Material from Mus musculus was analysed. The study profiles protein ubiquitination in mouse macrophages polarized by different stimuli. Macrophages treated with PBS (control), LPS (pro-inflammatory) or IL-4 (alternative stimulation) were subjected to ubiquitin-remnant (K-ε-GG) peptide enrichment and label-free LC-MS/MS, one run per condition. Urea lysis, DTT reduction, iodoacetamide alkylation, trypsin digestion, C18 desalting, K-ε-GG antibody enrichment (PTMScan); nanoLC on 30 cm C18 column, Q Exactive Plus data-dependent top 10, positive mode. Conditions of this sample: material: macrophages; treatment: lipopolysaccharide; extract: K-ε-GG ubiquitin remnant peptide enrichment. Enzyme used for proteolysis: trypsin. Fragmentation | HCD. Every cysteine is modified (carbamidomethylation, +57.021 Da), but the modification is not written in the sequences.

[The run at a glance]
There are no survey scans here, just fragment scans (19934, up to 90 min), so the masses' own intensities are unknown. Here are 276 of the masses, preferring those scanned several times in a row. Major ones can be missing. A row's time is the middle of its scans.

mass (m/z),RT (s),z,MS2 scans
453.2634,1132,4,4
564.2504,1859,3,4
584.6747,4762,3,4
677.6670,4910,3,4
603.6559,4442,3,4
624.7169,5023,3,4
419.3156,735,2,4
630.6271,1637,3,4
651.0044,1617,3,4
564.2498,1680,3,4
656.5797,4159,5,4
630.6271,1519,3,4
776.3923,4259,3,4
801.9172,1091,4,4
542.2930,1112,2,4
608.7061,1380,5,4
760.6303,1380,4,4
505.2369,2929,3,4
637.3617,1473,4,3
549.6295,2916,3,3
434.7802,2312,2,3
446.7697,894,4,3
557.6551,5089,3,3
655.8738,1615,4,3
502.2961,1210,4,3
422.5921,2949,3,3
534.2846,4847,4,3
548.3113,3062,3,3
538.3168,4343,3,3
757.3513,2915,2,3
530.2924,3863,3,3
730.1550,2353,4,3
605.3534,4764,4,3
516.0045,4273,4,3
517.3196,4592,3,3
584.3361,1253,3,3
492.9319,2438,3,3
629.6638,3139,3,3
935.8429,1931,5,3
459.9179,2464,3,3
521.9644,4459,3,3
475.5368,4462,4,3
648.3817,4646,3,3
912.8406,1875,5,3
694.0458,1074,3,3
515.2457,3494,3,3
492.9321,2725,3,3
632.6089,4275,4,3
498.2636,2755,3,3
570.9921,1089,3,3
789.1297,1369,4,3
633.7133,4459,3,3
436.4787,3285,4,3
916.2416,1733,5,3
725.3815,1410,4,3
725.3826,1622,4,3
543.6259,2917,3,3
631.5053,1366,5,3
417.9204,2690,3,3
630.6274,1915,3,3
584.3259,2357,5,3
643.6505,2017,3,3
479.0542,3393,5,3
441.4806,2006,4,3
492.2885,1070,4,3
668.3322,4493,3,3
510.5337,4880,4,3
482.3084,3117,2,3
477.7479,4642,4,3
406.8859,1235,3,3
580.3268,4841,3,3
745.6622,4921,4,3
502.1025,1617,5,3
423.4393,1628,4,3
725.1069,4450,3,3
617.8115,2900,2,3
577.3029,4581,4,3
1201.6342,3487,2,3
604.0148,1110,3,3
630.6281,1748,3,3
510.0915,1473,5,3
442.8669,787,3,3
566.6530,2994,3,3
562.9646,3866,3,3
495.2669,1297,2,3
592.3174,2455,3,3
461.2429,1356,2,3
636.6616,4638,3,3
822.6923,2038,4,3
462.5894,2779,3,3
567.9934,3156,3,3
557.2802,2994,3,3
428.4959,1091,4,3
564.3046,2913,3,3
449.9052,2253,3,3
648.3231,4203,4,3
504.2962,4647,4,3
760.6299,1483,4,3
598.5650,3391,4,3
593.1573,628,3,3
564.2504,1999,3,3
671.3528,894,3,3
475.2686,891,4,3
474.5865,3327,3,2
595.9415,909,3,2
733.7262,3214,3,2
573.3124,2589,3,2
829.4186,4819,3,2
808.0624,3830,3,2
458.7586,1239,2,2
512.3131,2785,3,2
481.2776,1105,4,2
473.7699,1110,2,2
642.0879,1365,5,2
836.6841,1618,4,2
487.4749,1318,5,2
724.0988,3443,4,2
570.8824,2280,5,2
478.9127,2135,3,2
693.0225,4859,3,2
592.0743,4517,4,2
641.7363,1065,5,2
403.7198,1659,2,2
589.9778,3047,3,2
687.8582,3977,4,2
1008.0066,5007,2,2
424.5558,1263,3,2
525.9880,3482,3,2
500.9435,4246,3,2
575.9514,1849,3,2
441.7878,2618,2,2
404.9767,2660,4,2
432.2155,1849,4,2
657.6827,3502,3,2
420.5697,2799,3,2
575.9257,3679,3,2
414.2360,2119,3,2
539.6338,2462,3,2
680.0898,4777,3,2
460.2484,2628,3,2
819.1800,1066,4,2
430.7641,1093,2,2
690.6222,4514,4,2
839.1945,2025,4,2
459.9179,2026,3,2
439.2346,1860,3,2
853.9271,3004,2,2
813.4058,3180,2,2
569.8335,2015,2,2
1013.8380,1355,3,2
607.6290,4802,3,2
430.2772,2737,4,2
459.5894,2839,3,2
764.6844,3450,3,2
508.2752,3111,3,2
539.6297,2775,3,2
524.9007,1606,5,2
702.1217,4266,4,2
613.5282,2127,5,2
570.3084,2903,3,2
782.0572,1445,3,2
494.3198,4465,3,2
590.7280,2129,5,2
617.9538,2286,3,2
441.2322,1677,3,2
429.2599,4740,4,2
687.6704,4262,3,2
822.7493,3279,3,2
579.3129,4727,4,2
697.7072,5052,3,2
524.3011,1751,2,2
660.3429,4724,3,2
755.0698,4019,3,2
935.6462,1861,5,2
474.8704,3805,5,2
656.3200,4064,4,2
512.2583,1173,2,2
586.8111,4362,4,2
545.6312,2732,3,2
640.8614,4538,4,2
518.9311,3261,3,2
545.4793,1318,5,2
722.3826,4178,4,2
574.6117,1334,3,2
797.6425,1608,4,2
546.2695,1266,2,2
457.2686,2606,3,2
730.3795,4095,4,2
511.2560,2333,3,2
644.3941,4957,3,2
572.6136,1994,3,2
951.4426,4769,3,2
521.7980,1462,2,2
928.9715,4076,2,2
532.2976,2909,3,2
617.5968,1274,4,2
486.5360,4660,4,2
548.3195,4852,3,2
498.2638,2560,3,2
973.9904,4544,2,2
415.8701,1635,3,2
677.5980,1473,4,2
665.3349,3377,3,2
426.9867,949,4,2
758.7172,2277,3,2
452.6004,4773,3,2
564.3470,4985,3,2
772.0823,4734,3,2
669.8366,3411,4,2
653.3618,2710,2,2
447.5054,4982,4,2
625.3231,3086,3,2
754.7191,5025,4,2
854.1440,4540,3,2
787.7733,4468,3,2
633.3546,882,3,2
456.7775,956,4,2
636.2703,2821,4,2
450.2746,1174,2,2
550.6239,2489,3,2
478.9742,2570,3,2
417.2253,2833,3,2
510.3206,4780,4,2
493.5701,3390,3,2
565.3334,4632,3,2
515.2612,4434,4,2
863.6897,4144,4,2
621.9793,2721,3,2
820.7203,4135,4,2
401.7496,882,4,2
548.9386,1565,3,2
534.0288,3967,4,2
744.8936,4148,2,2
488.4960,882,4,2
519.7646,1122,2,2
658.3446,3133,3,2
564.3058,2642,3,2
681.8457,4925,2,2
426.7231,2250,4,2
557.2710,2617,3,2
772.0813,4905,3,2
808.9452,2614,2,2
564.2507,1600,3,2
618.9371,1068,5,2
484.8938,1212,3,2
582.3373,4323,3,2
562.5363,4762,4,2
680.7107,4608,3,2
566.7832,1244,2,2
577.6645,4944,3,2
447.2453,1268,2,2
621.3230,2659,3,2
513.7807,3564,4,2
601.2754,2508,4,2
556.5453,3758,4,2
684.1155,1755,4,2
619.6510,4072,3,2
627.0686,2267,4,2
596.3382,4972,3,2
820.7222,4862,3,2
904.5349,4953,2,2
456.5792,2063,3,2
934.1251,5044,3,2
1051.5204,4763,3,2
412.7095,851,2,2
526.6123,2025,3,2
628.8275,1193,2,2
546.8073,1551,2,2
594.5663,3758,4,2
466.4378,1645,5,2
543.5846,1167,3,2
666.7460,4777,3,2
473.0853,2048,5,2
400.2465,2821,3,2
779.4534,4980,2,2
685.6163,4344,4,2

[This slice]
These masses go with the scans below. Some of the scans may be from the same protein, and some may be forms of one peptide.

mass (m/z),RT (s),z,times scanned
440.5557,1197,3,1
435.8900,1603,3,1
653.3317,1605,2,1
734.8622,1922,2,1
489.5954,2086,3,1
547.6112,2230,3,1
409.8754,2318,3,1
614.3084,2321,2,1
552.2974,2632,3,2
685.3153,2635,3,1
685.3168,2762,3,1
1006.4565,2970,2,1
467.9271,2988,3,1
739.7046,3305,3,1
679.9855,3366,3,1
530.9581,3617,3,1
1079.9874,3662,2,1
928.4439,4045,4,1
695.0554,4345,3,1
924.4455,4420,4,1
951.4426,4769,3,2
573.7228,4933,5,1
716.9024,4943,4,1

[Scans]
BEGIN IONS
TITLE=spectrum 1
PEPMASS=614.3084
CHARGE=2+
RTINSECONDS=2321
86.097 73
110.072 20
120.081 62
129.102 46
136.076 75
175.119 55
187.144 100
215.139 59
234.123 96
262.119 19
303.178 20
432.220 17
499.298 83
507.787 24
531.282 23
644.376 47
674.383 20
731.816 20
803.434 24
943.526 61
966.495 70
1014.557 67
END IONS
ID: NFYESK(gg)IGR [firm, 98%]
From: Thiosulfate sulfurtransferase/rhodanese-like domain-containing protein 2 (Tstd2, Q3U269)
Peak assignments: 234.123 (a2), 136.076 (immonium Y), 86.097 (immonium L/I), 966.495 (y7), 120.081 (immonium F), 175.119 (y1), 803.434 (y6), 674.383 (y5), 262.119 (b2)

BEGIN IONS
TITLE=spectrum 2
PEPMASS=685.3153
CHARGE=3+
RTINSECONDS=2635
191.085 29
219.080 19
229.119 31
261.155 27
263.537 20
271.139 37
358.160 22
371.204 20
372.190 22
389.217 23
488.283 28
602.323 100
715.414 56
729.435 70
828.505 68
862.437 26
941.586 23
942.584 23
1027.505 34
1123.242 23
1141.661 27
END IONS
ID: MSMK(gg)EVDEQM(ox)LNVQNK [fair, 80%]; else MSM(ox)K(gg)EVDEQMLNVQNK [speculative, 5%]
The fragments leave the site open.
From: Tubulin beta-4B chain (Tubb4b, P68372) (or a close relative)
Peak assignments for the first candidate: 602.323 (y5), 715.414 (y6), 229.119 (int EV), 191.085 (a2), 488.283 (y4), 261.155 (y2), 862.437 (y7), 389.217 (y3), 372.190 (y3-NH3), 371.204 (y3-H2O), 219.080 (b2)

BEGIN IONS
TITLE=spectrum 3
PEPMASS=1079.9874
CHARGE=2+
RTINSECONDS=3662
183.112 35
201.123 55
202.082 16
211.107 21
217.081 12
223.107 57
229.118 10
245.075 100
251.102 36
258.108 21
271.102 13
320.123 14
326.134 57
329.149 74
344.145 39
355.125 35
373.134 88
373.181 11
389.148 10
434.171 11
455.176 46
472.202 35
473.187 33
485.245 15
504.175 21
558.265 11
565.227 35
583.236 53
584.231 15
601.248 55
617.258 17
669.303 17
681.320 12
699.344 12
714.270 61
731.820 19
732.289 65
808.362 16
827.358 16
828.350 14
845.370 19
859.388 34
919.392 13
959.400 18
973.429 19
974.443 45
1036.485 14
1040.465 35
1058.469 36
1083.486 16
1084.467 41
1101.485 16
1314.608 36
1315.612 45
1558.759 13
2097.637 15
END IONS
ID: EVDEQMLNVQNK(gg)NSSYF [firm, 99%]
From: Tubulin beta-4B chain (Tubb4b, P68372) (or a close relative)
Peak assignments: 245.075 (int DE), 373.134 (int DEQ), 329.149 (y2), 732.289 (b6), 714.270 (b6-H2O), 326.134 (b3-H2O), 223.107 (int SY-CO), 201.123 (a2), 601.248 (b5), 583.236 (b5-H2O), 455.176 (b4-H2O), 1315.612 (y10 iso1), 1084.467 (y8-NH3), 344.145 (b3), 1058.469 (b9), 251.102 (int SY), 1314.608 (y10), 355.125 (int DEQ-H2O), 1040.465 (b9-H2O), 472.202 (int VDEQ), 859.388 (y6), 473.187 (b4), 211.107 (b2-H2O), 504.175 (int DEQM), 258.108 (int EQ), 973.429 (y7), 845.370 (b7), 959.400 (b8), 617.258 (y5), 1083.486 (y8-H2O), 1101.485 (y8), 202.082 (int NS), 827.358 (b7-H2O), 584.231 (b5-NH3), 485.245 (int QNK(gg)), 828.350 (b7-NH3), 1558.759 (y12), 217.081 (int DE-CO), 558.265 (int NK(gg)NS), 229.118 (b2), 389.148 (int EQM)

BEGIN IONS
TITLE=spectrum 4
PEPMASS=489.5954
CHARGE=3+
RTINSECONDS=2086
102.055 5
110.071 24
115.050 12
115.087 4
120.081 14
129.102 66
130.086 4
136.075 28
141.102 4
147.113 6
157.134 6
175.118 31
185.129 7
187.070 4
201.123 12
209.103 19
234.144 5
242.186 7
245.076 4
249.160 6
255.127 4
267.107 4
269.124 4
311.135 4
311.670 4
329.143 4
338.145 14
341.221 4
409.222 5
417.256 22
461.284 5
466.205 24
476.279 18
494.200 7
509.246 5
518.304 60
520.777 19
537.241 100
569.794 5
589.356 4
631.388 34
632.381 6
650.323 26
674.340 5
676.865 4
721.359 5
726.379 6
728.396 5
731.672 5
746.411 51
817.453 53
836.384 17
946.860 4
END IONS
ID: AHEQALADLTK(gg)R [firm, 99%]
From: Superkiller complex protein 2 (Skic2, Q6NZR5)
Peak assignments: 537.241 (b5), 518.304 (y3), 817.453 (y6), 746.411 (y5), 631.388 (y4), 175.118 (y1), 650.323 (b6), 466.205 (b4), 110.071 (immonium H), 417.256 (y2), 209.103 (b2), 836.384 (b8), 338.145 (b3), 185.129 (int AL), 157.134 (int AL-CO), 509.246 (a5), 721.359 (b7), 728.396 (y5-H2O), 102.055 (immonium E), 311.135 (int EQA-H2O), 267.107 (int HE), 187.070 (int AD), 269.124 (b5++), 329.143 (int EQA)

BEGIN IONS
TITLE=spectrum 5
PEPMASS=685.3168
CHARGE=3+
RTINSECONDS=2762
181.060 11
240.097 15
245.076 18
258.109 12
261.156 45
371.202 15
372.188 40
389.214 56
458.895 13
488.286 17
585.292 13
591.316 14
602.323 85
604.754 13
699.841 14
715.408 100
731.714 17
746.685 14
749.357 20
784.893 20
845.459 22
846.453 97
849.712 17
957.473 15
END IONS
ID: M(ox)SMK(gg)EVDEQMLNVQNK [tentative, 55%]; else MSM(ox)K(gg)EVDEQMLNVQNK [speculative, 35%]
The fragments leave the site open.
From: Tubulin beta-4B chain (Tubb4b, P68372) (or a close relative)
Peak assignments for the first candidate: 715.408 (y6), 846.453 (y7), 602.323 (y5), 389.214 (y3), 261.156 (y2), 372.188 (y3-NH3), 245.076 (int DE), 488.286 (y4), 957.473 (y8-NH3), 371.202 (y3-H2O), 240.097 (int EQ-H2O), 604.754 (b9++), 585.292 (y5-NH3), 258.109 (int EQ)

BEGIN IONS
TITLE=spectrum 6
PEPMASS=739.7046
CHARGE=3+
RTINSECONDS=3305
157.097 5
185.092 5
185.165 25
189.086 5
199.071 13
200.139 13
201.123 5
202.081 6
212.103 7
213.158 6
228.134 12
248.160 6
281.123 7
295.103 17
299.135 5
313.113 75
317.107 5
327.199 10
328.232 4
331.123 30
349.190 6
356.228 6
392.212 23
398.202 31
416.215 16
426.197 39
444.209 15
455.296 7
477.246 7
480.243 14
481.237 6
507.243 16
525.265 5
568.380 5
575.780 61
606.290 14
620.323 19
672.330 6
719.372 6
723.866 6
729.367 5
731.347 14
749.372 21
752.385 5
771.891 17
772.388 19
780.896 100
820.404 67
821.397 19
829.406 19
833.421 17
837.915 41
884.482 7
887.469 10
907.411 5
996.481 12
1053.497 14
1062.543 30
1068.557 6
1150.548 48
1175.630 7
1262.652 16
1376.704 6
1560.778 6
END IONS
ID: ESNLVNPSNSLK(gg)AELDGSTK [firm, 99%]
From: Thiosulfate sulfurtransferase/rhodanese-like domain-containing protein 2 (Tstd2, Q3U269)
Peak assignments: 780.896 (y14++), 313.113 (b3-H2O), 820.404 (y8), 837.915 (y15++), 426.197 (b4-H2O), 398.202 (int VNPS), 1062.543 (y9), 331.123 (b3), 185.165 (int LV-CO), 392.212 (y4), 749.372 (y7), 620.323 (y6), 829.406 (y15-NH3++), 772.388 (y14-NH3++), 771.891 (y14-H2O++), 1262.652 (y11), 416.215 (a4), 507.243 (y5), 444.209 (b4), 731.347 (y7-H2O), 200.139 (int NL-CO), 199.071 (b2-H2O), 228.134 (int NL), 887.469 (y16++), 281.123 (int NPS-H2O), 1175.630 (y10), 212.103 (int NP), 213.158 (int LV), 202.081 (int SN), 356.228 (int LK(gg)), 1560.778 (y14), 248.160 (y2), 1376.704 (y12), 723.866 (y13-NH3++), 189.086 (a2), 157.097 (int PS-CO), 299.135 (int NPS), 525.265 (b5-H2O), 185.092 (int PS), 201.123 (int SL), 328.232 (int LK(gg)-CO)

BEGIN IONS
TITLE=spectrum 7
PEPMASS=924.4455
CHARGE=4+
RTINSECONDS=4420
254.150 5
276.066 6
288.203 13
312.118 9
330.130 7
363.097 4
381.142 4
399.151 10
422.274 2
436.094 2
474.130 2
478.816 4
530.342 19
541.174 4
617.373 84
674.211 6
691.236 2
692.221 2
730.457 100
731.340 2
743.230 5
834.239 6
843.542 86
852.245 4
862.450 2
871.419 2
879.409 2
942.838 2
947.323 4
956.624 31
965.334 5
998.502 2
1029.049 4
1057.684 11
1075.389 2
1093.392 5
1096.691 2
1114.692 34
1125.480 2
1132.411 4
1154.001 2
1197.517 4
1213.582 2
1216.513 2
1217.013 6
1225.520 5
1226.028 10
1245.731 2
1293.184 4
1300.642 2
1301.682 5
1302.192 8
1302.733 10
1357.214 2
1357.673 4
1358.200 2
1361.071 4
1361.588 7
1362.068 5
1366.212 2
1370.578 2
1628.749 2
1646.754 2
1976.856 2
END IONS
ID: EAESCDCLQGFQLTHSLGGGTGSGMGTLLISK(gg)IR [good, 90%]
From: Tubulin beta-4B chain (Tubb4b, P68372) (or a close relative)
Peak assignments: 730.457 (y5), 843.542 (y6), 617.373 (y4), 1114.692 (y9), 956.624 (y7), 530.342 (y3), 288.203 (y2), 1226.028 (b24++ iso1), 399.151 (b4-H2O), 312.118 (b3-H2O), 1302.192 (y25++ iso1), 330.130 (b3), 1217.013 (b24-NH3++), 674.211 (b6-H2O), 276.066 (int CD), 834.239 (b7-H2O), 1225.520 (b24++), 1093.392 (b9), 965.334 (b8), 1301.682 (y25++), 947.323 (b8-H2O), 1132.411 (b10-H2O), 852.245 (b7), 1293.184 (y25-NH3++), 363.097 (int SCD), 478.816 (y7++), 1361.071 (b27-H2O++), 1216.513 (b24-H2O++), 1976.856 (b17), 436.094 (int CDC), 692.221 (b6), 1357.214 (y26-NH3++), 422.274 (y6++), 1245.731 (y10), 1096.691 (y9-H2O), 1075.389 (b9-H2O)

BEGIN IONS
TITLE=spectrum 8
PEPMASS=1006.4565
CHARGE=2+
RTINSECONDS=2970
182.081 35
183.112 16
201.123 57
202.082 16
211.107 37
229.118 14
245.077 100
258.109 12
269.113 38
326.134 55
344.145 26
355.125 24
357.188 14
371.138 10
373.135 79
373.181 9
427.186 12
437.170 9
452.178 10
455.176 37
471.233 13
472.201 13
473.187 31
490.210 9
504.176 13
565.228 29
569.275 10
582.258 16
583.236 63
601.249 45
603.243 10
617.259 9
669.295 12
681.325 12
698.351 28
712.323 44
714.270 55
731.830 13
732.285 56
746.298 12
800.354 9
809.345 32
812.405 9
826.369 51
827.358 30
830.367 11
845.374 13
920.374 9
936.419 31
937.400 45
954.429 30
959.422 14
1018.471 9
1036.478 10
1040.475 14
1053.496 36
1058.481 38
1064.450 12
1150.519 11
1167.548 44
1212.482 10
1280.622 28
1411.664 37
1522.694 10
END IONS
Compared with scan 3, this peptide measures about 147.06 Da lighter. Recurring here: scan 3's b2, b3, b4, b5, b6, b7, b8 and b9. Shifted by that mass: scan 3's y2 to 182.081 (y1 here), y6 to 712.323 (y5 here), y7 to 826.369 (y6 here), y8 to 954.429 (y7 here), y10 to 1167.548 (y9 here).
ID: EVDEQMLNVQNK(gg)NSSY [firm, 99%]
From: Tubulin beta-4B chain (Tubb4b, P68372) (or a close relative)
Peak assignments: 245.077 (int DE), 373.135 (int DEQ), 583.236 (b5-H2O), 201.123 (a2), 732.285 (b6), 714.270 (b6-H2O), 326.134 (b3-H2O), 826.369 (y6), 601.249 (b5), 937.400 (y7-NH3), 1167.548 (y9), 712.323 (y5), 1058.481 (b9), 269.113 (y2), 211.107 (b2-H2O), 1411.664 (y11), 455.176 (b4-H2O), 1053.496 (y8), 182.081 (y1), 809.345 (y6-NH3), 473.187 (b4), 936.419 (y7-H2O), 954.429 (y7), 827.358 (b7-H2O), 1280.622 (y10), 344.145 (b3), 355.125 (int DEQ-H2O), 202.082 (int NS), 959.422 (b8), 1040.475 (b9-H2O), 357.188 (int NK(gg)), 229.118 (b2), 471.233 (int NK(gg)N), 845.374 (b7), 472.201 (int VDEQ), 504.176 (int DEQM), 258.109 (int EQ), 1150.519 (y9-NH3), 1522.694 (y12-NH3), 1036.478 (y8-NH3), 452.178 (y4-H2O)

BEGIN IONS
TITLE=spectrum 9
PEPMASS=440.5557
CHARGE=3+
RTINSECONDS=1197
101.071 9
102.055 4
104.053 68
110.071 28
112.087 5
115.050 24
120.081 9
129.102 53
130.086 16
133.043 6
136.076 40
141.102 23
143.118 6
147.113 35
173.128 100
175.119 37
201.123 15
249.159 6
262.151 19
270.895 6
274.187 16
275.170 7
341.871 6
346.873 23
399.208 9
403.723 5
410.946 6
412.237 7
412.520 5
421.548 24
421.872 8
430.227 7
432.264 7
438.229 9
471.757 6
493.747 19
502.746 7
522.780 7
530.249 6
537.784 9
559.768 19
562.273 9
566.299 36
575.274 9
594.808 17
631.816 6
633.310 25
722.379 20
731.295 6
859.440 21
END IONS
ID: MSK(gg)HAQTFGAK [firm, 99%]
From: Superkiller complex protein 2 (Skic2, Q6NZR5)
Peak assignments: 104.053 (immonium M), 129.102 (y1-H2O), 147.113 (y1), 110.071 (immonium H), 859.440 (y8), 722.379 (y7), 262.151 (y5++), 594.808 (y10++), 130.086 (y1-NH3), 201.123 (y2-NH3), 101.071 (immonium Q), 120.081 (immonium F), 275.170 (y3), 430.227 (y8++)

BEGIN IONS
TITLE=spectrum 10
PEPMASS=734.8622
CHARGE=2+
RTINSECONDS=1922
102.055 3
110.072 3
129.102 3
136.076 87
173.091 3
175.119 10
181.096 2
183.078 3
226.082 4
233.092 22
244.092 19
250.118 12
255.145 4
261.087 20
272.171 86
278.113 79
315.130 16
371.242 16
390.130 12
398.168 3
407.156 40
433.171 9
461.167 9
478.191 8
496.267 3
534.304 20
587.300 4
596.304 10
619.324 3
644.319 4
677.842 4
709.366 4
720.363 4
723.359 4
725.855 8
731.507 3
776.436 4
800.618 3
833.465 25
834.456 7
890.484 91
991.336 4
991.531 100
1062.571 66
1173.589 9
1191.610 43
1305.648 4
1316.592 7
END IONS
ID: YNEATGGK(gg)YVPR [firm, 99%]
From: Tubulin beta-4B chain (Tubb4b, P68372) (or a close relative)
Peak assignments: 991.531 (y8), 890.484 (y7), 136.076 (immonium Y), 272.171 (y2), 278.113 (b2), 1062.571 (y9), 1191.610 (y10), 407.156 (b3), 833.465 (y6), 534.304 (y4), 261.087 (b2-NH3), 244.092 (int NE), 371.242 (y3), 315.130 (int NEA), 390.130 (b3-NH3), 250.118 (a2), 175.119 (y1), 596.304 (y10++), 461.167 (b4-NH3), 1173.589 (y10-H2O), 725.855 (p-H2O++), 478.191 (b4), 226.082 (int NE-H2O), 776.436 (y5), 587.300 (y10-H2O++), 1305.648 (y11), 255.145 (y2-NH3), 644.319 (y11-H2O++), 496.267 (y8++), 173.091 (int AT), 102.055 (immonium E)

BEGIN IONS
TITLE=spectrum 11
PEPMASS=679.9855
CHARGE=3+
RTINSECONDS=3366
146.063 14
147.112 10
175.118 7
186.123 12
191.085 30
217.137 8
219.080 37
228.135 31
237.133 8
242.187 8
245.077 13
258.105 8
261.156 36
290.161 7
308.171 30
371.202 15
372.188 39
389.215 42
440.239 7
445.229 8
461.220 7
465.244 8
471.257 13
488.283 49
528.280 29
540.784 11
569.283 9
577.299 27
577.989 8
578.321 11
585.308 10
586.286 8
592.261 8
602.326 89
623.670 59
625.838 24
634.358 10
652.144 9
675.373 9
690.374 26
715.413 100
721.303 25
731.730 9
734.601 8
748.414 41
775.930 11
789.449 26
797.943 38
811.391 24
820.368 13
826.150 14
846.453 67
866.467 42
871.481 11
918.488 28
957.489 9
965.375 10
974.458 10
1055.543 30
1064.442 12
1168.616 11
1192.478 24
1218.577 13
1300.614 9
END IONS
ID: MSMK(gg)EVDEQMLNVQNK [firm, 99%]
From: Tubulin beta-4B chain (Tubb4b, P68372) (or a close relative)
Peak assignments: 715.413 (y6), 602.326 (y5), 846.453 (y7), 488.283 (y4), 389.215 (y3), 372.188 (y3-NH3), 219.080 (b2), 261.156 (y2), 228.135 (int LN), 191.085 (a2), 721.303 (b5), 371.202 (y3-H2O), 471.257 (y4-NH3), 820.368 (b6), 1218.577 (y10), 245.077 (int DE), 1064.442 (b8), 147.112 (y1), 585.308 (y5-NH3), 1300.614 (y11-NH3), 957.489 (y8-NH3), 586.286 (int K(gg)EVD), 592.261 (b4), 461.220 (int SMK(gg))

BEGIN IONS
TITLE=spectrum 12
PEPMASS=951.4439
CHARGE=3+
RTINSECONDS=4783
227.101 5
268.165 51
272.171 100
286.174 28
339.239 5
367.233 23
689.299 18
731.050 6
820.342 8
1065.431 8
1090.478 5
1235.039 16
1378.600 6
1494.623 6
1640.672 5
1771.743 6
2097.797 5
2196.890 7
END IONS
ID: ALTVPELTQQMFDAK(gg)NMMAACDPR [good, 90%]
From: Tubulin beta-4B chain (Tubb4b, P68372) (or a close relative)
Peak assignments: 272.171 (y2), 268.165 (b3-H2O), 286.174 (b3), 367.233 (b4-H2O), 689.299 (y6), 820.342 (y7), 1065.431 (y9), 1378.600 (y11), 1771.743 (y14), 1640.672 (y13), 227.101 (int PE)

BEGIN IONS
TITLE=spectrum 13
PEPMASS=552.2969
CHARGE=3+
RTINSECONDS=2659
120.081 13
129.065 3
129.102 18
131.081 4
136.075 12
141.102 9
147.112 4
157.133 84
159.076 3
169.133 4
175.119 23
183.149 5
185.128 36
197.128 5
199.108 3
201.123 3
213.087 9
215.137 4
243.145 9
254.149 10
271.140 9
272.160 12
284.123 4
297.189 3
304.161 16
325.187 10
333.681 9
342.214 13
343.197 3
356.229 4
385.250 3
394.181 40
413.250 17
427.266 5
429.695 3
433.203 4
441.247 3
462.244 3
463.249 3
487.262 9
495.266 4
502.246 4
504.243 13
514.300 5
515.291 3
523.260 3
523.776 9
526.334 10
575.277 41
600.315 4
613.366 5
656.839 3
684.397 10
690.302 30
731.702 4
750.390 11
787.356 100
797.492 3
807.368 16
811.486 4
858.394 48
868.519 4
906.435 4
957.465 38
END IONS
ID: ALSALK(gg)VAPDAAEER [firm, 99%]
From: Nucleolar protein 9 (Nop9, Q8BMC4)
Peak assignments: 787.356 (y7), 157.133 (a2), 858.394 (y8), 575.277 (y5), 394.181 (y7++), 957.465 (y9), 185.128 (b2), 690.302 (y6), 175.119 (y1), 413.250 (int K(gg)VA), 304.161 (y2), 504.243 (y4), 342.214 (int K(gg)V), 272.160 (b3), 325.187 (b4-H2O), 526.334 (int ALK(gg)V), 254.149 (b3-H2O), 213.087 (int PD), 427.266 (int ALK(gg)), 514.300 (int SALK(gg)), 868.519 (b8), 131.081 (int SA-CO), 433.203 (y3), 356.229 (int LK(gg)), 284.123 (int APD), 656.839 (y11++), 343.197 (b4), 797.492 (b7), 201.123 (int LS), 159.076 (int SA), 429.695 (y8++)

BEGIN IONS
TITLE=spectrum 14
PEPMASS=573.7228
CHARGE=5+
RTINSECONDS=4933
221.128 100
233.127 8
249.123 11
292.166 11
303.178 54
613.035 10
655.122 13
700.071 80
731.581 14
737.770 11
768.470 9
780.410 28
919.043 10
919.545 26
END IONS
ID: TFDYKIPYTTVLRLFLLPHKDQR [tentative, 60%]; else other [tentative, 40%]
From: FACT complex subunit SSRP1 (Ssrp1, Q08943), if the peptide is right
Peak assignments: 221.128 (a2), 303.178 (y2), 780.410 (y6), 292.166 (int YK), 249.123 (b2), 613.035 (y15+++), 919.043 (y15++), 768.470 (y12++)

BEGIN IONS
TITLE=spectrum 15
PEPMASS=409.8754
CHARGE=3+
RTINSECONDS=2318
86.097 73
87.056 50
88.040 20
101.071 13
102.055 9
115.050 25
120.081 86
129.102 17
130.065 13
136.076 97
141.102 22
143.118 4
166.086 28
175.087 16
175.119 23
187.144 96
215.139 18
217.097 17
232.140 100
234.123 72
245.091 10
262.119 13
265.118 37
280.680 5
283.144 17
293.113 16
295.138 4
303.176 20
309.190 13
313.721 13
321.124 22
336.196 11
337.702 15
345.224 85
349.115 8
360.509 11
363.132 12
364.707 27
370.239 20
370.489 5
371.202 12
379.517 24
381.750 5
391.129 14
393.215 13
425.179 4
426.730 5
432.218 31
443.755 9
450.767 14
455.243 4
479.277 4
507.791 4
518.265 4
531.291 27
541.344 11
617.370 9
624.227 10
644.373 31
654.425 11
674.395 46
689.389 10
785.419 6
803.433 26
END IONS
The same neutral mass as scan 1, in a different charge state and at about the same time. Shared peaks include that scan's b2, y1, y5 and y6.
ID: NFYESK(gg)IGR [firm, 99%]
From: Thiosulfate sulfurtransferase/rhodanese-like domain-containing protein 2 (Tstd2, Q3U269)
Peak assignments: 232.140 (y2), 136.076 (immonium Y), 120.081 (immonium F), 345.224 (y3), 86.097 (immonium L/I), 234.123 (a2), 87.056 (a1), 674.395 (y5), 265.118 (int YE-CO), 803.433 (y6), 175.119 (y1), 293.113 (int YE), 337.702 (y5++), 393.215 (y6-H2O++), 262.119 (b2), 245.091 (b2-NH3), 624.227 (b5-NH3), 102.055 (immonium E), 785.419 (y6-H2O), 425.179 (b3)

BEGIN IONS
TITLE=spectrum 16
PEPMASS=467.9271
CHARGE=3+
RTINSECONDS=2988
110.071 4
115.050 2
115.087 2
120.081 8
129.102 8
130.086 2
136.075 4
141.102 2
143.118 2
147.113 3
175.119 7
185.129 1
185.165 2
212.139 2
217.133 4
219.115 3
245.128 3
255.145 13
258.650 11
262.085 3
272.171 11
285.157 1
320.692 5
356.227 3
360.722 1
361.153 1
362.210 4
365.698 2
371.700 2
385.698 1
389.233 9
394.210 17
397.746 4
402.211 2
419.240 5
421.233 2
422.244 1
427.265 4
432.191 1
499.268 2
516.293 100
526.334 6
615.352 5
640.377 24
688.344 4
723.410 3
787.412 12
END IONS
ID: K(gg)LAVNM(ox)VPFPR [firm, 99%]
From: Tubulin beta-4B chain (Tubb4b, P68372) (or a close relative)
Peak assignments: 516.293 (y4), 640.377 (b5), 394.210 (b6++), 255.145 (y2-NH3), 787.412 (b6), 272.171 (y2), 258.650 (y4++), 120.081 (immonium F), 175.119 (y1), 526.334 (b4), 320.692 (b5++), 419.240 (y3), 217.133 (int PF-CO), 427.265 (b3), 723.410 (b6-CH4SO), 245.128 (int PF), 356.227 (b2), 262.085 (int NM(ox)), 499.268 (y4-NH3), 402.211 (y3-NH3), 385.698 (b6-NH3++), 185.129 (int LA), 285.157 (int AVN), 432.191 (int AVNM(ox)), 361.153 (int VNM(ox))

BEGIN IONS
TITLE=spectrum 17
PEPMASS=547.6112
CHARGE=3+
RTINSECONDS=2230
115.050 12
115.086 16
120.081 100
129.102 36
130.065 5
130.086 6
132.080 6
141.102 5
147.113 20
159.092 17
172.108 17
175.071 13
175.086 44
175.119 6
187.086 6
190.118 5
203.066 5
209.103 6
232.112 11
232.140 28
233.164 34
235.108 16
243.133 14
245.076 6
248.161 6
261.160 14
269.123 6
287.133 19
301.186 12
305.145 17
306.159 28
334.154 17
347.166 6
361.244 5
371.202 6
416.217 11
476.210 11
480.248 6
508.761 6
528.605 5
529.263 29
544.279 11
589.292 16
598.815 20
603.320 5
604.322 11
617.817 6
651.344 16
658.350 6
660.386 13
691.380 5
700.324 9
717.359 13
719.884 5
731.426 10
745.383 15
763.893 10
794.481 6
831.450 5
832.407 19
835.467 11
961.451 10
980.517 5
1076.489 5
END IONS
ID: DSK(gg)AHEQALADLTK [good, 90%]
From: Superkiller complex protein 2 (Skic2, Q6NZR5)
Peak assignments: 129.102 (y1-H2O), 147.113 (y1), 598.815 (y11++), 175.071 (a2), 660.386 (y6), 731.426 (y7), 248.161 (y2), 130.086 (y1-NH3), 361.244 (y3), 203.066 (b2), 719.884 (y12++)

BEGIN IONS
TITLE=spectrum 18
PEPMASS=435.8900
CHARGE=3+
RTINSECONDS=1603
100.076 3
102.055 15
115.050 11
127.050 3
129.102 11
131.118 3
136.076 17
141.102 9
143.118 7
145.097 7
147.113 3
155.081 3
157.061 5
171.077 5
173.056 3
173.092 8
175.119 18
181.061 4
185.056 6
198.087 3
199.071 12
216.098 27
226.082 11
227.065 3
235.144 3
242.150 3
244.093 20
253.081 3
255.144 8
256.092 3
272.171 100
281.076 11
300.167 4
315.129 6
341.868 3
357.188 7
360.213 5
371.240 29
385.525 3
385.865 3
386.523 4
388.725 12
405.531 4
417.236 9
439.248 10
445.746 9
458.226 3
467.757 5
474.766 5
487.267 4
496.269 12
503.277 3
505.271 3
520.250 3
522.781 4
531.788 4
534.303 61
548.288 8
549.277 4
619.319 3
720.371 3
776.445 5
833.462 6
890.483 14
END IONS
Against scan 10, this peptide measures about 163.06 Da lighter. Shared peaks include scan 10's y1, y2, y3, y4, y5, y6, y7 and y8++. Shifted by that mass: that scan's b3 to 244.093 (b2 here), b4 to 315.129 (b3 here).
ID: NEATGGK(gg)YVPR [firm, 99%]
From: Tubulin beta-4B chain (Tubb4b, P68372) (or a close relative)
Peak assignments: 272.171 (y2), 534.303 (y4), 371.240 (y3), 216.098 (a2), 244.093 (b2), 175.119 (y1), 136.076 (immonium Y), 102.055 (immonium E), 890.483 (y7), 388.725 (y5++), 496.269 (y8++), 226.082 (b2-H2O), 115.050 (int GG), 445.746 (y7++), 417.236 (y6++), 173.092 (int AT), 255.144 (y2-NH3), 357.188 (int GGK(gg)), 145.097 (int AT-CO), 315.129 (b3), 833.462 (y6), 776.445 (y5), 531.788 (y9++), 487.267 (y8-H2O++), 522.781 (y9-H2O++), 300.167 (int GK(gg)), 227.065 (b2-NH3), 155.081 (int AT-H2O), 520.250 (int GGK(gg)Y)

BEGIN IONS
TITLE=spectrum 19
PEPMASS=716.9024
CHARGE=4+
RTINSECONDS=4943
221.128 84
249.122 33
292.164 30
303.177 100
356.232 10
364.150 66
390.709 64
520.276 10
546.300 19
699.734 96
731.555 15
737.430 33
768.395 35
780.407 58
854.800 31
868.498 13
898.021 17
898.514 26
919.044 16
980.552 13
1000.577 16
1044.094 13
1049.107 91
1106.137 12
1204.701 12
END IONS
ID: TFDYKIPYTTVLRLFLLPHKDQR [good, 90%]
From: FACT complex subunit SSRP1 (Ssrp1, Q08943)
Peak assignments: 303.177 (y2), 699.734 (y17+++), 1049.107 (y17++), 221.128 (a2), 364.150 (b3), 390.709 (y6++), 780.407 (y6), 768.395 (b6), 249.122 (b2), 737.430 (y18+++), 854.800 (b21+++), 292.164 (int YK), 546.300 (y4), 1000.577 (y16++), 919.044 (y15++), 520.276 (int DYKI)

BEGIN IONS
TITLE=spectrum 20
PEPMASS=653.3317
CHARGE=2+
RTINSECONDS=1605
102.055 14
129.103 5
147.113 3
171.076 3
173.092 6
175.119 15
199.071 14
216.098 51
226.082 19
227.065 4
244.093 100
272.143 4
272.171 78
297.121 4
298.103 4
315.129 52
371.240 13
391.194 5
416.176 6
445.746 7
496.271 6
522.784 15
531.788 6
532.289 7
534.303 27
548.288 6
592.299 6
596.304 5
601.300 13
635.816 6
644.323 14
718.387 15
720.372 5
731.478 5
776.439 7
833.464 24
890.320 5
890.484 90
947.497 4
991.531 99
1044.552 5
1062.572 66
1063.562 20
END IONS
Same neutral mass as scan 18, in a different charge state and at about the same time. Recurring here: scan 18's y3, y4, y5, y6, y7, y7++, y8++ and y9++.
ID: NEATGGK(gg)YVPR [firm, 99%]
From: Tubulin beta-4B chain (Tubb4b, P68372) (or a close relative)
Peak assignments: 244.093 (b2), 991.531 (y8), 890.484 (y7), 272.171 (y2), 1062.572 (y9), 315.129 (b3), 216.098 (a2), 534.303 (y4), 833.464 (y6), 226.082 (b2-H2O), 175.119 (y1), 522.784 (y9-H2O++), 102.055 (immonium E), 644.323 (p-H2O++), 371.240 (y3), 445.746 (y7++), 776.439 (y5), 532.289 (y9++ iso1), 496.271 (y8++), 531.788 (y9++), 173.092 (int AT), 416.176 (b4), 1044.552 (y9-H2O), 596.304 (y10++), 227.065 (b2-NH3), 297.121 (b3-H2O), 298.103 (b3-NH3)

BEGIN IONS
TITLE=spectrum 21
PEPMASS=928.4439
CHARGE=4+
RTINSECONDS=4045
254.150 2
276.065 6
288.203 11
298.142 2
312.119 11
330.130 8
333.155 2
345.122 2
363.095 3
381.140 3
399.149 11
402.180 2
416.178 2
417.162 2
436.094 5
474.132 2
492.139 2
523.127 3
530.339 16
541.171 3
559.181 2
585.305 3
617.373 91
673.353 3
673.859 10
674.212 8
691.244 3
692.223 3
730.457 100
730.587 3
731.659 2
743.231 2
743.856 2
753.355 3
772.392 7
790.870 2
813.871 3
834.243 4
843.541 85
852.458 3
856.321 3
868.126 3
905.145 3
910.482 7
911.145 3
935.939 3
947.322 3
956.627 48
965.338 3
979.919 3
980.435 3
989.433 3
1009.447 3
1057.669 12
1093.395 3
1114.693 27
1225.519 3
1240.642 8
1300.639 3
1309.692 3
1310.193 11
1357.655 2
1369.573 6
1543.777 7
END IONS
Compared with scan 7, the neutral mass is about 15.99 Da heavier. Shared peaks include that scan's b24++, y2, y3, y4, y5, y6, y7 and y9. Shifted by that mass, divided by the ion's charge: scan 7's y25++ to 1309.692.
ID: EAESCDCLQGFQLTHSLGGGTGSGM(ox)GTLLISK(gg)IR [good, 90%]
From: Tubulin beta-4B chain (Tubb4b, P68372) (or a close relative)
Peak assignments: 730.457 (y5), 617.373 (y4), 843.541 (y6), 956.627 (y7), 1114.693 (y9), 530.339 (y3), 1057.669 (y8), 399.149 (b4-H2O), 312.119 (b3-H2O), 288.203 (y2), 674.212 (b6-H2O), 330.130 (b3), 1369.573 (b27-NH3++), 276.065 (int CD), 436.094 (int CDC), 834.243 (b7-H2O), 1309.692 (y25++), 692.223 (b6), 1093.395 (b9), 523.127 (int SCDC), 965.338 (b8), 1225.519 (b24++), 363.095 (int SCD), 979.919 (b17-H2O++), 947.322 (b8-H2O), 492.139 (int ESCD), 402.180 (int CLQ), 559.181 (b5-H2O), 333.155 (int QGF), 417.162 (b4)

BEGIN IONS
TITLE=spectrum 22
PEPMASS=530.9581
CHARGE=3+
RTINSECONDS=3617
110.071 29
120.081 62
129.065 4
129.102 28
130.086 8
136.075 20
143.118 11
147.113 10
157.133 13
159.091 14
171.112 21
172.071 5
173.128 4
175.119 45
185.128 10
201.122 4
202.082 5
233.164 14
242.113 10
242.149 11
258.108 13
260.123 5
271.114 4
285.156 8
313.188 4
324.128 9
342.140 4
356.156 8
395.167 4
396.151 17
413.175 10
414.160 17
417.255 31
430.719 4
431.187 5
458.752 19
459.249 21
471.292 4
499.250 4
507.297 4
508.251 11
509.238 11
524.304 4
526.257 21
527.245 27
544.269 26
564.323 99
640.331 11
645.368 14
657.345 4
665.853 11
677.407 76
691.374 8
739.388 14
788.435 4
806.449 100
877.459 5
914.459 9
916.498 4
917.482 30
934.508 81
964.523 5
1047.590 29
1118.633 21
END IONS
ID: IGNSTAIQELFK(gg)R [firm, 99%]
From: Tubulin beta-4B chain (Tubb4b, P68372) (or a close relative)
Peak assignments: 806.449 (y5), 564.323 (y3), 934.508 (y6), 677.407 (y4), 120.081 (immonium F), 175.119 (y1), 417.255 (y2), 917.482 (y6-NH3), 1047.590 (y7), 527.245 (b6-NH3), 544.269 (b6), 1118.633 (y8), 526.257 (b6-H2O), 459.249 (y6-H2O++ iso1), 171.112 (b2), 458.752 (y6-H2O++), 739.388 (y12++), 157.133 (int AI-CO), 258.108 (int QE), 143.118 (a2), 242.149 (int IQ), 640.331 (b7-NH3), 242.113 (int STA-H2O), 185.128 (int AI), 914.459 (b9), 285.156 (b3), 260.123 (int STA), 202.082 (int NS), 172.071 (int GN), 916.498 (y6-H2O), 788.435 (y5-H2O), 524.304 (y7++), 313.188 (int AIQ)

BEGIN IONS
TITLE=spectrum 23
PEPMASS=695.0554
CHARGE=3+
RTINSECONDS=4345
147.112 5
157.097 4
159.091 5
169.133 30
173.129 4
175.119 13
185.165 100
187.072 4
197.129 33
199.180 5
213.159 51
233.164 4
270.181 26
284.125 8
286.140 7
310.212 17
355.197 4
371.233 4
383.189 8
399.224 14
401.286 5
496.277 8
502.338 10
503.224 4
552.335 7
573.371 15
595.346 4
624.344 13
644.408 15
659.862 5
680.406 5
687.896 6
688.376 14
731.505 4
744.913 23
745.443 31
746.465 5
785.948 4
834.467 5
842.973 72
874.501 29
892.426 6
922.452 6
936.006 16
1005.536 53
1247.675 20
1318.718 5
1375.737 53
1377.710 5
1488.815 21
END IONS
ID: LVGEPVLGAK(gg)METAATLLR [firm, 99%]
From: Superkiller complex protein 2 (Skic2, Q6NZR5)
Peak assignments: 185.165 (a2), 842.973 (y15++), 1005.536 (y9), 1375.737 (y12), 213.159 (b2), 197.129 (int PV), 169.133 (int PV-CO), 874.501 (y8), 270.181 (b3), 744.913 (y13++), 1488.815 (y13), 1247.675 (y10), 310.212 (int PVL), 936.006 (y17++), 573.371 (y5), 644.408 (y6), 688.376 (y12++), 399.224 (b4), 175.119 (y1), 624.344 (y10++), 502.338 (y4), 383.189 (int VGEP), 496.277 (b5), 284.125 (int GEP), 286.140 (int VGE), 680.406 (int PVLGAK(gg)), 401.286 (y3), 659.862 (y11++), 1318.718 (y11), 834.467 (y15-NH3++), 187.072 (int GE), 157.097 (int VG), 595.346 (b6)

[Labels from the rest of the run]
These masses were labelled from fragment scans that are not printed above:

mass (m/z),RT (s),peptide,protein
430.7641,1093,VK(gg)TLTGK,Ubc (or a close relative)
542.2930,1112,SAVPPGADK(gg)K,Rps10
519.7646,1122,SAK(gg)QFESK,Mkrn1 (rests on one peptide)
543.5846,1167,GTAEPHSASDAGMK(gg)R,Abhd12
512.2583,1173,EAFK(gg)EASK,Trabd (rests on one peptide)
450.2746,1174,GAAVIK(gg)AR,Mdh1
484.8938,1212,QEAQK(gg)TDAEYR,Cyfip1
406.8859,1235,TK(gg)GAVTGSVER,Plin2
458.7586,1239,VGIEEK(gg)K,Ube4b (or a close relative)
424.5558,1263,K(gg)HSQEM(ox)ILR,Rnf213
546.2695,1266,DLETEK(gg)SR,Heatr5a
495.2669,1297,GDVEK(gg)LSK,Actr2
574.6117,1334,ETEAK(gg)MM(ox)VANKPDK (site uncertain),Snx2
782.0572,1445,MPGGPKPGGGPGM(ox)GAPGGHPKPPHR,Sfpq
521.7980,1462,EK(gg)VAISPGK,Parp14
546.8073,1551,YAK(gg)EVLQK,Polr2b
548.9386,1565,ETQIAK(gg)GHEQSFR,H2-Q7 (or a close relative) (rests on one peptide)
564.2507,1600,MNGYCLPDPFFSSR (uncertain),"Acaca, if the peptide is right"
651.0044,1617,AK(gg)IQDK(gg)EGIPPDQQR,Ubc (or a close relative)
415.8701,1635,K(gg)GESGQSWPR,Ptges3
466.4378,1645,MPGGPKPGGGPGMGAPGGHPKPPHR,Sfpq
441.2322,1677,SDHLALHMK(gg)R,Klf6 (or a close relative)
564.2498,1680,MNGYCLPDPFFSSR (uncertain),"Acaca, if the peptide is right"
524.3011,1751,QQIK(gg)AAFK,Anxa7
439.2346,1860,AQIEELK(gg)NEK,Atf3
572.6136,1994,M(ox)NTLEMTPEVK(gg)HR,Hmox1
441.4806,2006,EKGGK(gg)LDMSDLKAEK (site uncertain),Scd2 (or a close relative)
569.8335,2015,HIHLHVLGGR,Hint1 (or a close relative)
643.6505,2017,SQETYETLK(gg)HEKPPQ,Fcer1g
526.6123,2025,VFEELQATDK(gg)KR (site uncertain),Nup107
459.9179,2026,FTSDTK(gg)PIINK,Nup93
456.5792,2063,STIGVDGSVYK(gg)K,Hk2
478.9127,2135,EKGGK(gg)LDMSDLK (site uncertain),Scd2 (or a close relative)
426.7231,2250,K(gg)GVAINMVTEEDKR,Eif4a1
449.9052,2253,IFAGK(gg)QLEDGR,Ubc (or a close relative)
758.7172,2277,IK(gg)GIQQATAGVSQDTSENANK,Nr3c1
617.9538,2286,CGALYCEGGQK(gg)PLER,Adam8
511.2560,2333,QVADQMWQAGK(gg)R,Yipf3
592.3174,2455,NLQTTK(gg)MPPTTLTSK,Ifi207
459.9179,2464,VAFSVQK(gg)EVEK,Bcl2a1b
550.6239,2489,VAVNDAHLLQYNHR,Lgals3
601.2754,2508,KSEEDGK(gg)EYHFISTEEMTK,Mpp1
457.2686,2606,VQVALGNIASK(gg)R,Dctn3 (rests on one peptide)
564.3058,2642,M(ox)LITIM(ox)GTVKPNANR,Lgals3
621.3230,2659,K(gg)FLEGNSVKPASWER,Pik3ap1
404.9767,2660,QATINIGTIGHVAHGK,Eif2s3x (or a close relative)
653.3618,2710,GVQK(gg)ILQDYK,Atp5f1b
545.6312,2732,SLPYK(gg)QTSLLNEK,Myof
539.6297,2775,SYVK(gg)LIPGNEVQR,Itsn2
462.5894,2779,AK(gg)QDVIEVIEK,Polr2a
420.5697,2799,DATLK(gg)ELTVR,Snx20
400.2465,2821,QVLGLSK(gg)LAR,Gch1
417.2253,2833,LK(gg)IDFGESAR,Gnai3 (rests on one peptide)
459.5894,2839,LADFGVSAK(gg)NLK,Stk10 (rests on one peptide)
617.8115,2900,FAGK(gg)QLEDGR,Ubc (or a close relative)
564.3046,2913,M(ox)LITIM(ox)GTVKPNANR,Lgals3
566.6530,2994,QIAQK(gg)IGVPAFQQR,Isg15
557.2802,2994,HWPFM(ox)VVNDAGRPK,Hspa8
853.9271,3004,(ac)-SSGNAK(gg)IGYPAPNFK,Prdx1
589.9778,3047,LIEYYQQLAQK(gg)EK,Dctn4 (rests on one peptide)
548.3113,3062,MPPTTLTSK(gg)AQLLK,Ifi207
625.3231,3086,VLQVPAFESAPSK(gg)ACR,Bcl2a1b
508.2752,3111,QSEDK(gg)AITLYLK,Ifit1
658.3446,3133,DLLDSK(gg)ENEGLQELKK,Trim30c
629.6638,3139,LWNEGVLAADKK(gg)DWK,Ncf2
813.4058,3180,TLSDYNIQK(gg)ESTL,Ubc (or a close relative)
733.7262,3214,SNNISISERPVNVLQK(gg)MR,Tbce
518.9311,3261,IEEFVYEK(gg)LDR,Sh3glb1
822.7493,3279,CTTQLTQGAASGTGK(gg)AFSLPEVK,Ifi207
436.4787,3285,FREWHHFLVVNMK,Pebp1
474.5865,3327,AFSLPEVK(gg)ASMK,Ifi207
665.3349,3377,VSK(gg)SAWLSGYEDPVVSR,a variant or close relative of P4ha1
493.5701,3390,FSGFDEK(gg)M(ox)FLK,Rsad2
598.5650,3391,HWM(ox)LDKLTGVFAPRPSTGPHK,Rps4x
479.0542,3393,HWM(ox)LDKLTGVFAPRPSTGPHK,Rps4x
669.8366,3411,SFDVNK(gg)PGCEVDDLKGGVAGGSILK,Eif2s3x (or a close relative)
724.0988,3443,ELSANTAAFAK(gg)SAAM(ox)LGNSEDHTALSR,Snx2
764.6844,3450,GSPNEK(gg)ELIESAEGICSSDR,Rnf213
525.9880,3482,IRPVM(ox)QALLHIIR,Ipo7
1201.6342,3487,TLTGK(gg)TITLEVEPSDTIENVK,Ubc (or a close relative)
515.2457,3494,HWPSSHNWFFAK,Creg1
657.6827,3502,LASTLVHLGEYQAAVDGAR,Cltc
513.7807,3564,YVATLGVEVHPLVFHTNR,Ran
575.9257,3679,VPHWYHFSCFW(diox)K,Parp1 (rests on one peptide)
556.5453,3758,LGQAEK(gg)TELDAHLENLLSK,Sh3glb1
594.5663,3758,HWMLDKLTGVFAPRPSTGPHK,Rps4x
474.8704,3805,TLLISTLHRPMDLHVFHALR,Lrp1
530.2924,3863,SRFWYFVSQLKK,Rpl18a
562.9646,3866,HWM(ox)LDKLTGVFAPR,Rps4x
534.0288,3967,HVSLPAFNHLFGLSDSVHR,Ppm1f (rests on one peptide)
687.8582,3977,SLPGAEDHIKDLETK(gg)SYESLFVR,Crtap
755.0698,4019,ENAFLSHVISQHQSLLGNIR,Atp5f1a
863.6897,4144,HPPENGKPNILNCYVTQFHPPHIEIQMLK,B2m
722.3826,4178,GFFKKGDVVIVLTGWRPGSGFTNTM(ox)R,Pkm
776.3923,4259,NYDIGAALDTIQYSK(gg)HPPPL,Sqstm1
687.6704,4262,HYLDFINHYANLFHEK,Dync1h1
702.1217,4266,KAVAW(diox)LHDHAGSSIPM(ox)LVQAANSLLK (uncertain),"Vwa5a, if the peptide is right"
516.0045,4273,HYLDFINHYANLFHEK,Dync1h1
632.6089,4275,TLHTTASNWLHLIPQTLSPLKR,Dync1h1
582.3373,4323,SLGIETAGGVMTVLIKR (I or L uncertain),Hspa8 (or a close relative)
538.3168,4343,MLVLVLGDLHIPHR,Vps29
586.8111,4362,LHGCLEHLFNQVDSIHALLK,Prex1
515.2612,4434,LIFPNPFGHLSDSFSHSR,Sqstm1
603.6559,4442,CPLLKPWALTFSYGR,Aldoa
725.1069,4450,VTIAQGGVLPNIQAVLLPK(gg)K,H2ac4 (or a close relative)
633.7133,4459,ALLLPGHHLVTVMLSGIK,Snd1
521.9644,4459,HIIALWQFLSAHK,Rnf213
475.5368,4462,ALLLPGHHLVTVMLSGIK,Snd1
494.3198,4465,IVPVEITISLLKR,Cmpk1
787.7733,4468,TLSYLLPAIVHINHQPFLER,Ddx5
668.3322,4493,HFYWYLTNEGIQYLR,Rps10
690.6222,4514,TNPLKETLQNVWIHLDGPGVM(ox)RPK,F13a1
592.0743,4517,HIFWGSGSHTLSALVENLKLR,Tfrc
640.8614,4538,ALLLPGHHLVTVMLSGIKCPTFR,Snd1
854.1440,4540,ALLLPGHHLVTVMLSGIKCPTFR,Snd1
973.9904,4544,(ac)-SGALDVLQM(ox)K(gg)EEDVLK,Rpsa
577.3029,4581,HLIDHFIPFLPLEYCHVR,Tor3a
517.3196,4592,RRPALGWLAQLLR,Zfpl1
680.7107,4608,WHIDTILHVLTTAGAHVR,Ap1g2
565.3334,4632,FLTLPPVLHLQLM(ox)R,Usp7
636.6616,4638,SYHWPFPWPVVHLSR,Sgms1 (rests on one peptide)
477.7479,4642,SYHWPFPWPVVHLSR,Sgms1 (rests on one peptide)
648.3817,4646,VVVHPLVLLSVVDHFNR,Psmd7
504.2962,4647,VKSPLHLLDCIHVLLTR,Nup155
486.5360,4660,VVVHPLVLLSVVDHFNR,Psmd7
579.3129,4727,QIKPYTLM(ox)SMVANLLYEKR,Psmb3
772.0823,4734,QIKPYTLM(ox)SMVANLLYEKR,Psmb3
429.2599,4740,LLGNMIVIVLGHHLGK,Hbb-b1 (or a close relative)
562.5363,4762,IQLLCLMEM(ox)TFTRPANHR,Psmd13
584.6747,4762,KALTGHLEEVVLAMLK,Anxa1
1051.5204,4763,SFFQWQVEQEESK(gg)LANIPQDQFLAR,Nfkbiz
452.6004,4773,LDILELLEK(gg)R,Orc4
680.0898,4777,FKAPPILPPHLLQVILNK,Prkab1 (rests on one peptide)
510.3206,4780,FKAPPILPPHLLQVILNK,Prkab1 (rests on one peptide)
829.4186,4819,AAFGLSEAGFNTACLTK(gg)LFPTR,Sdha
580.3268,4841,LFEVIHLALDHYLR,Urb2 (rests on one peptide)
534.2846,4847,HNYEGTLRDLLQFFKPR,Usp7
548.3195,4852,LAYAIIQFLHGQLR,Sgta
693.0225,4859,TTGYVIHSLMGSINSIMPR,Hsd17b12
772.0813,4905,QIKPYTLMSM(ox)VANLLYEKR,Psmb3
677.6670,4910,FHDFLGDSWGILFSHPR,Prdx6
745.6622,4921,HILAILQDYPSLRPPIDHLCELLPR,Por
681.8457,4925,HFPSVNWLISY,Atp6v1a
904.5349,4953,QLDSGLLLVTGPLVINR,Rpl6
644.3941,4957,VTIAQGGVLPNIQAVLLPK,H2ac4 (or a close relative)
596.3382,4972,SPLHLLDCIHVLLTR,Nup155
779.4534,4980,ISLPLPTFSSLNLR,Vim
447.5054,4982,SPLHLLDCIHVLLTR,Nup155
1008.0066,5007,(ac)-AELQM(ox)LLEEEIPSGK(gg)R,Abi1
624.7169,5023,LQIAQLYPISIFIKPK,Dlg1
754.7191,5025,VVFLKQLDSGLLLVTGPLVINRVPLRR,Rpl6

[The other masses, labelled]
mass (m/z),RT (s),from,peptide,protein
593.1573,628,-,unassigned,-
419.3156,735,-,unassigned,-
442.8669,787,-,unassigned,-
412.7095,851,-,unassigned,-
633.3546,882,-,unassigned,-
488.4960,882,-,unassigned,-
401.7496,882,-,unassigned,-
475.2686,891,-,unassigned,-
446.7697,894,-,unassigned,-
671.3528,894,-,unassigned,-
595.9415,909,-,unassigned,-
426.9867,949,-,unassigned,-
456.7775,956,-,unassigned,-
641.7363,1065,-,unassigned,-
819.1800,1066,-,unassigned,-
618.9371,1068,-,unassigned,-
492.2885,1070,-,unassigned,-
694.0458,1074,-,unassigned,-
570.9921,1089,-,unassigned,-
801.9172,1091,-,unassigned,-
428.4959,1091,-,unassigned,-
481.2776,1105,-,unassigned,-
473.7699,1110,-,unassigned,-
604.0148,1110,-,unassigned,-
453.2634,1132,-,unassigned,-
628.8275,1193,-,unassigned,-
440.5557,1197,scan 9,MSK(gg)HAQTFGAK,Skic2
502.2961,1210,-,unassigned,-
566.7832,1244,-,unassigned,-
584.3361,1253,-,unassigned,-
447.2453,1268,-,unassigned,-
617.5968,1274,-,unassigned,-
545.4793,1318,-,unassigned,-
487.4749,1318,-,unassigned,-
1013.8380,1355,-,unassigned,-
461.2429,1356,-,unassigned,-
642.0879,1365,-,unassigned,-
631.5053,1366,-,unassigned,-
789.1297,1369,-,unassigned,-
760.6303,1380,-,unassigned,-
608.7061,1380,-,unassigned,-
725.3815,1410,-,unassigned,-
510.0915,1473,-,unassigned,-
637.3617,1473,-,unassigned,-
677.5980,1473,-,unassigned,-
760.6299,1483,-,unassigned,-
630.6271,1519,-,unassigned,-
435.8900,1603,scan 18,NEATGGK(gg)YVPR,Tubb4b (or a close relative)
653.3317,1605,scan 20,NEATGGK(gg)YVPR,Tubb4b (or a close relative)
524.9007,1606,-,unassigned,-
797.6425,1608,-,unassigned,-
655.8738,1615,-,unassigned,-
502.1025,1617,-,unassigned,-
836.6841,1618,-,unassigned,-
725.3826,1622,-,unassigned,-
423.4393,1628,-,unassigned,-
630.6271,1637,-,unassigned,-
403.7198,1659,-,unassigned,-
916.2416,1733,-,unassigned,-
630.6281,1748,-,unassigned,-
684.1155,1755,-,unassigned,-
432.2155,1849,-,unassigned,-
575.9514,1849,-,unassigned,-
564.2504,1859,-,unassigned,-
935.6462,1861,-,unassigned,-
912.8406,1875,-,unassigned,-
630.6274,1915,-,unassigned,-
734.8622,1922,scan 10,YNEATGGK(gg)YVPR,Tubb4b (or a close relative)
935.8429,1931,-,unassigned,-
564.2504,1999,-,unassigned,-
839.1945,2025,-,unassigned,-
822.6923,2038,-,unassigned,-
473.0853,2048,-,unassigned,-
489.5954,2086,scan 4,AHEQALADLTK(gg)R,Skic2
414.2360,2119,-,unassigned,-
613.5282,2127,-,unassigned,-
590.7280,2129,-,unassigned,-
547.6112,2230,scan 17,DSK(gg)AHEQALADLTK,Skic2
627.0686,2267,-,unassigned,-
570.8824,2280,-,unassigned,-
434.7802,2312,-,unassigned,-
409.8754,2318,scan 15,NFYESK(gg)IGR,Tstd2
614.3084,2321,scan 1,NFYESK(gg)IGR,Tstd2
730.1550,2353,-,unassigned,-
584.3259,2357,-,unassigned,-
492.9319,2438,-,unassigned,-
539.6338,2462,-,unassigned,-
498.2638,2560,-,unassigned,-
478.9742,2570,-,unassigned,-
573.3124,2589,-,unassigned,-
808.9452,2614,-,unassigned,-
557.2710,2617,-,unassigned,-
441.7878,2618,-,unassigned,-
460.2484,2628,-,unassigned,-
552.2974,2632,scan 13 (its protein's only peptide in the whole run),ALSALK(gg)VAPDAAEER,Nop9 (rests on one peptide)
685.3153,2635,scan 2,MSMK(gg)EVDEQM(ox)LNVQNK (site uncertain),Tubb4b (or a close relative)
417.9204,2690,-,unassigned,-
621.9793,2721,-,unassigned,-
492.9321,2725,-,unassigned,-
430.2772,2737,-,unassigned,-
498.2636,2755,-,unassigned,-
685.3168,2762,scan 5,M(ox)SMK(gg)EVDEQMLNVQNK (site uncertain),Tubb4b (or a close relative)
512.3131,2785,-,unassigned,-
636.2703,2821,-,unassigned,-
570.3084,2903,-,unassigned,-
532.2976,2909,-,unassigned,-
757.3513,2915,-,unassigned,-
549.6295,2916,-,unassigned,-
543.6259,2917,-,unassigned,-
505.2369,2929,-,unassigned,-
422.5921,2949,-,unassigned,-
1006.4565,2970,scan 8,EVDEQMLNVQNK(gg)NSSY,Tubb4b (or a close relative)
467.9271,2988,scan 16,K(gg)LAVNM(ox)VPFPR,Tubb4b (or a close relative)
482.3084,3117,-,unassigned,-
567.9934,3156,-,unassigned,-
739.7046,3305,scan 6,ESNLVNPSNSLK(gg)AELDGSTK,Tstd2
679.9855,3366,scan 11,MSMK(gg)EVDEQMLNVQNK,Tubb4b (or a close relative)
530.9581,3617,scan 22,IGNSTAIQELFK(gg)R,Tubb4b (or a close relative)
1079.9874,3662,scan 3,EVDEQMLNVQNK(gg)NSSYF,Tubb4b (or a close relative)
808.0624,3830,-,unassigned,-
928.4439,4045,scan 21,EAESCDCLQGFQLTHSLGGGTGSGM(ox)GTLLISK(gg)IR,Tubb4b (or a close relative)
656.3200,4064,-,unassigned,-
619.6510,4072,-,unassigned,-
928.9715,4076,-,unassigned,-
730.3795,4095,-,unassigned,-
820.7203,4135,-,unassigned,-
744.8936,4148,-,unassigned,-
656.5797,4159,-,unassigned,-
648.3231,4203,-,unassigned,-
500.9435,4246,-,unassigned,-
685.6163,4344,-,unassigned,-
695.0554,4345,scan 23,LVGEPVLGAK(gg)METAATLLR,Skic2
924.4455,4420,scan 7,EAESCDCLQGFQLTHSLGGGTGSGMGTLLISK(gg)IR,Tubb4b (or a close relative)
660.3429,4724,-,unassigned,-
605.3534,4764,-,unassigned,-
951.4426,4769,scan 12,ALTVPELTQQMFDAK(gg)NMMAACDPR,Tubb4b (or a close relative)
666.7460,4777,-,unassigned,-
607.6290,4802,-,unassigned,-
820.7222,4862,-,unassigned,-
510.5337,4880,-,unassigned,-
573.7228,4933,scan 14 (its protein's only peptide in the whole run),TFDYKIPYTTVLRLFLLPHKDQR (uncertain),"Ssrp1, if the peptide is right (rests on one peptide)"
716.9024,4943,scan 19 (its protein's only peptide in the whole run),TFDYKIPYTTVLRLFLLPHKDQR,Ssrp1 (rests on one peptide)
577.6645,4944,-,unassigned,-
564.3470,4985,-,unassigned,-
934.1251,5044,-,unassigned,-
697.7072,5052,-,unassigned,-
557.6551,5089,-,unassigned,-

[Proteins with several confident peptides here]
- Scans 1, 6 and 15: 2 peptides of Thiosulfate sulfurtransferase/rhodanese-like domain-containing protein 2 (Tstd2, Q3U269). These scans cover residues 27-46 and 311-319 of its 495 residues.
- Scans 2, 3, 5, 7, 8, 10, 11, 12, 16, 18, 20, 21 and 22: 9 peptides of Tubulin beta-4B chain (Tubb4b, P68372). These scans cover residues 51-62, 123-156, 252-262, 283-306, 321-341 and 368-380 of its 445 residues. Each could also come from a close relative.
- Scans 4, 9, 17 and 23: 4 peptides of Superkiller complex protein 2 (Skic2, Q6NZR5). These scans cover residues 526-536, 775-789 and 1214-1232 of its 1244 residues.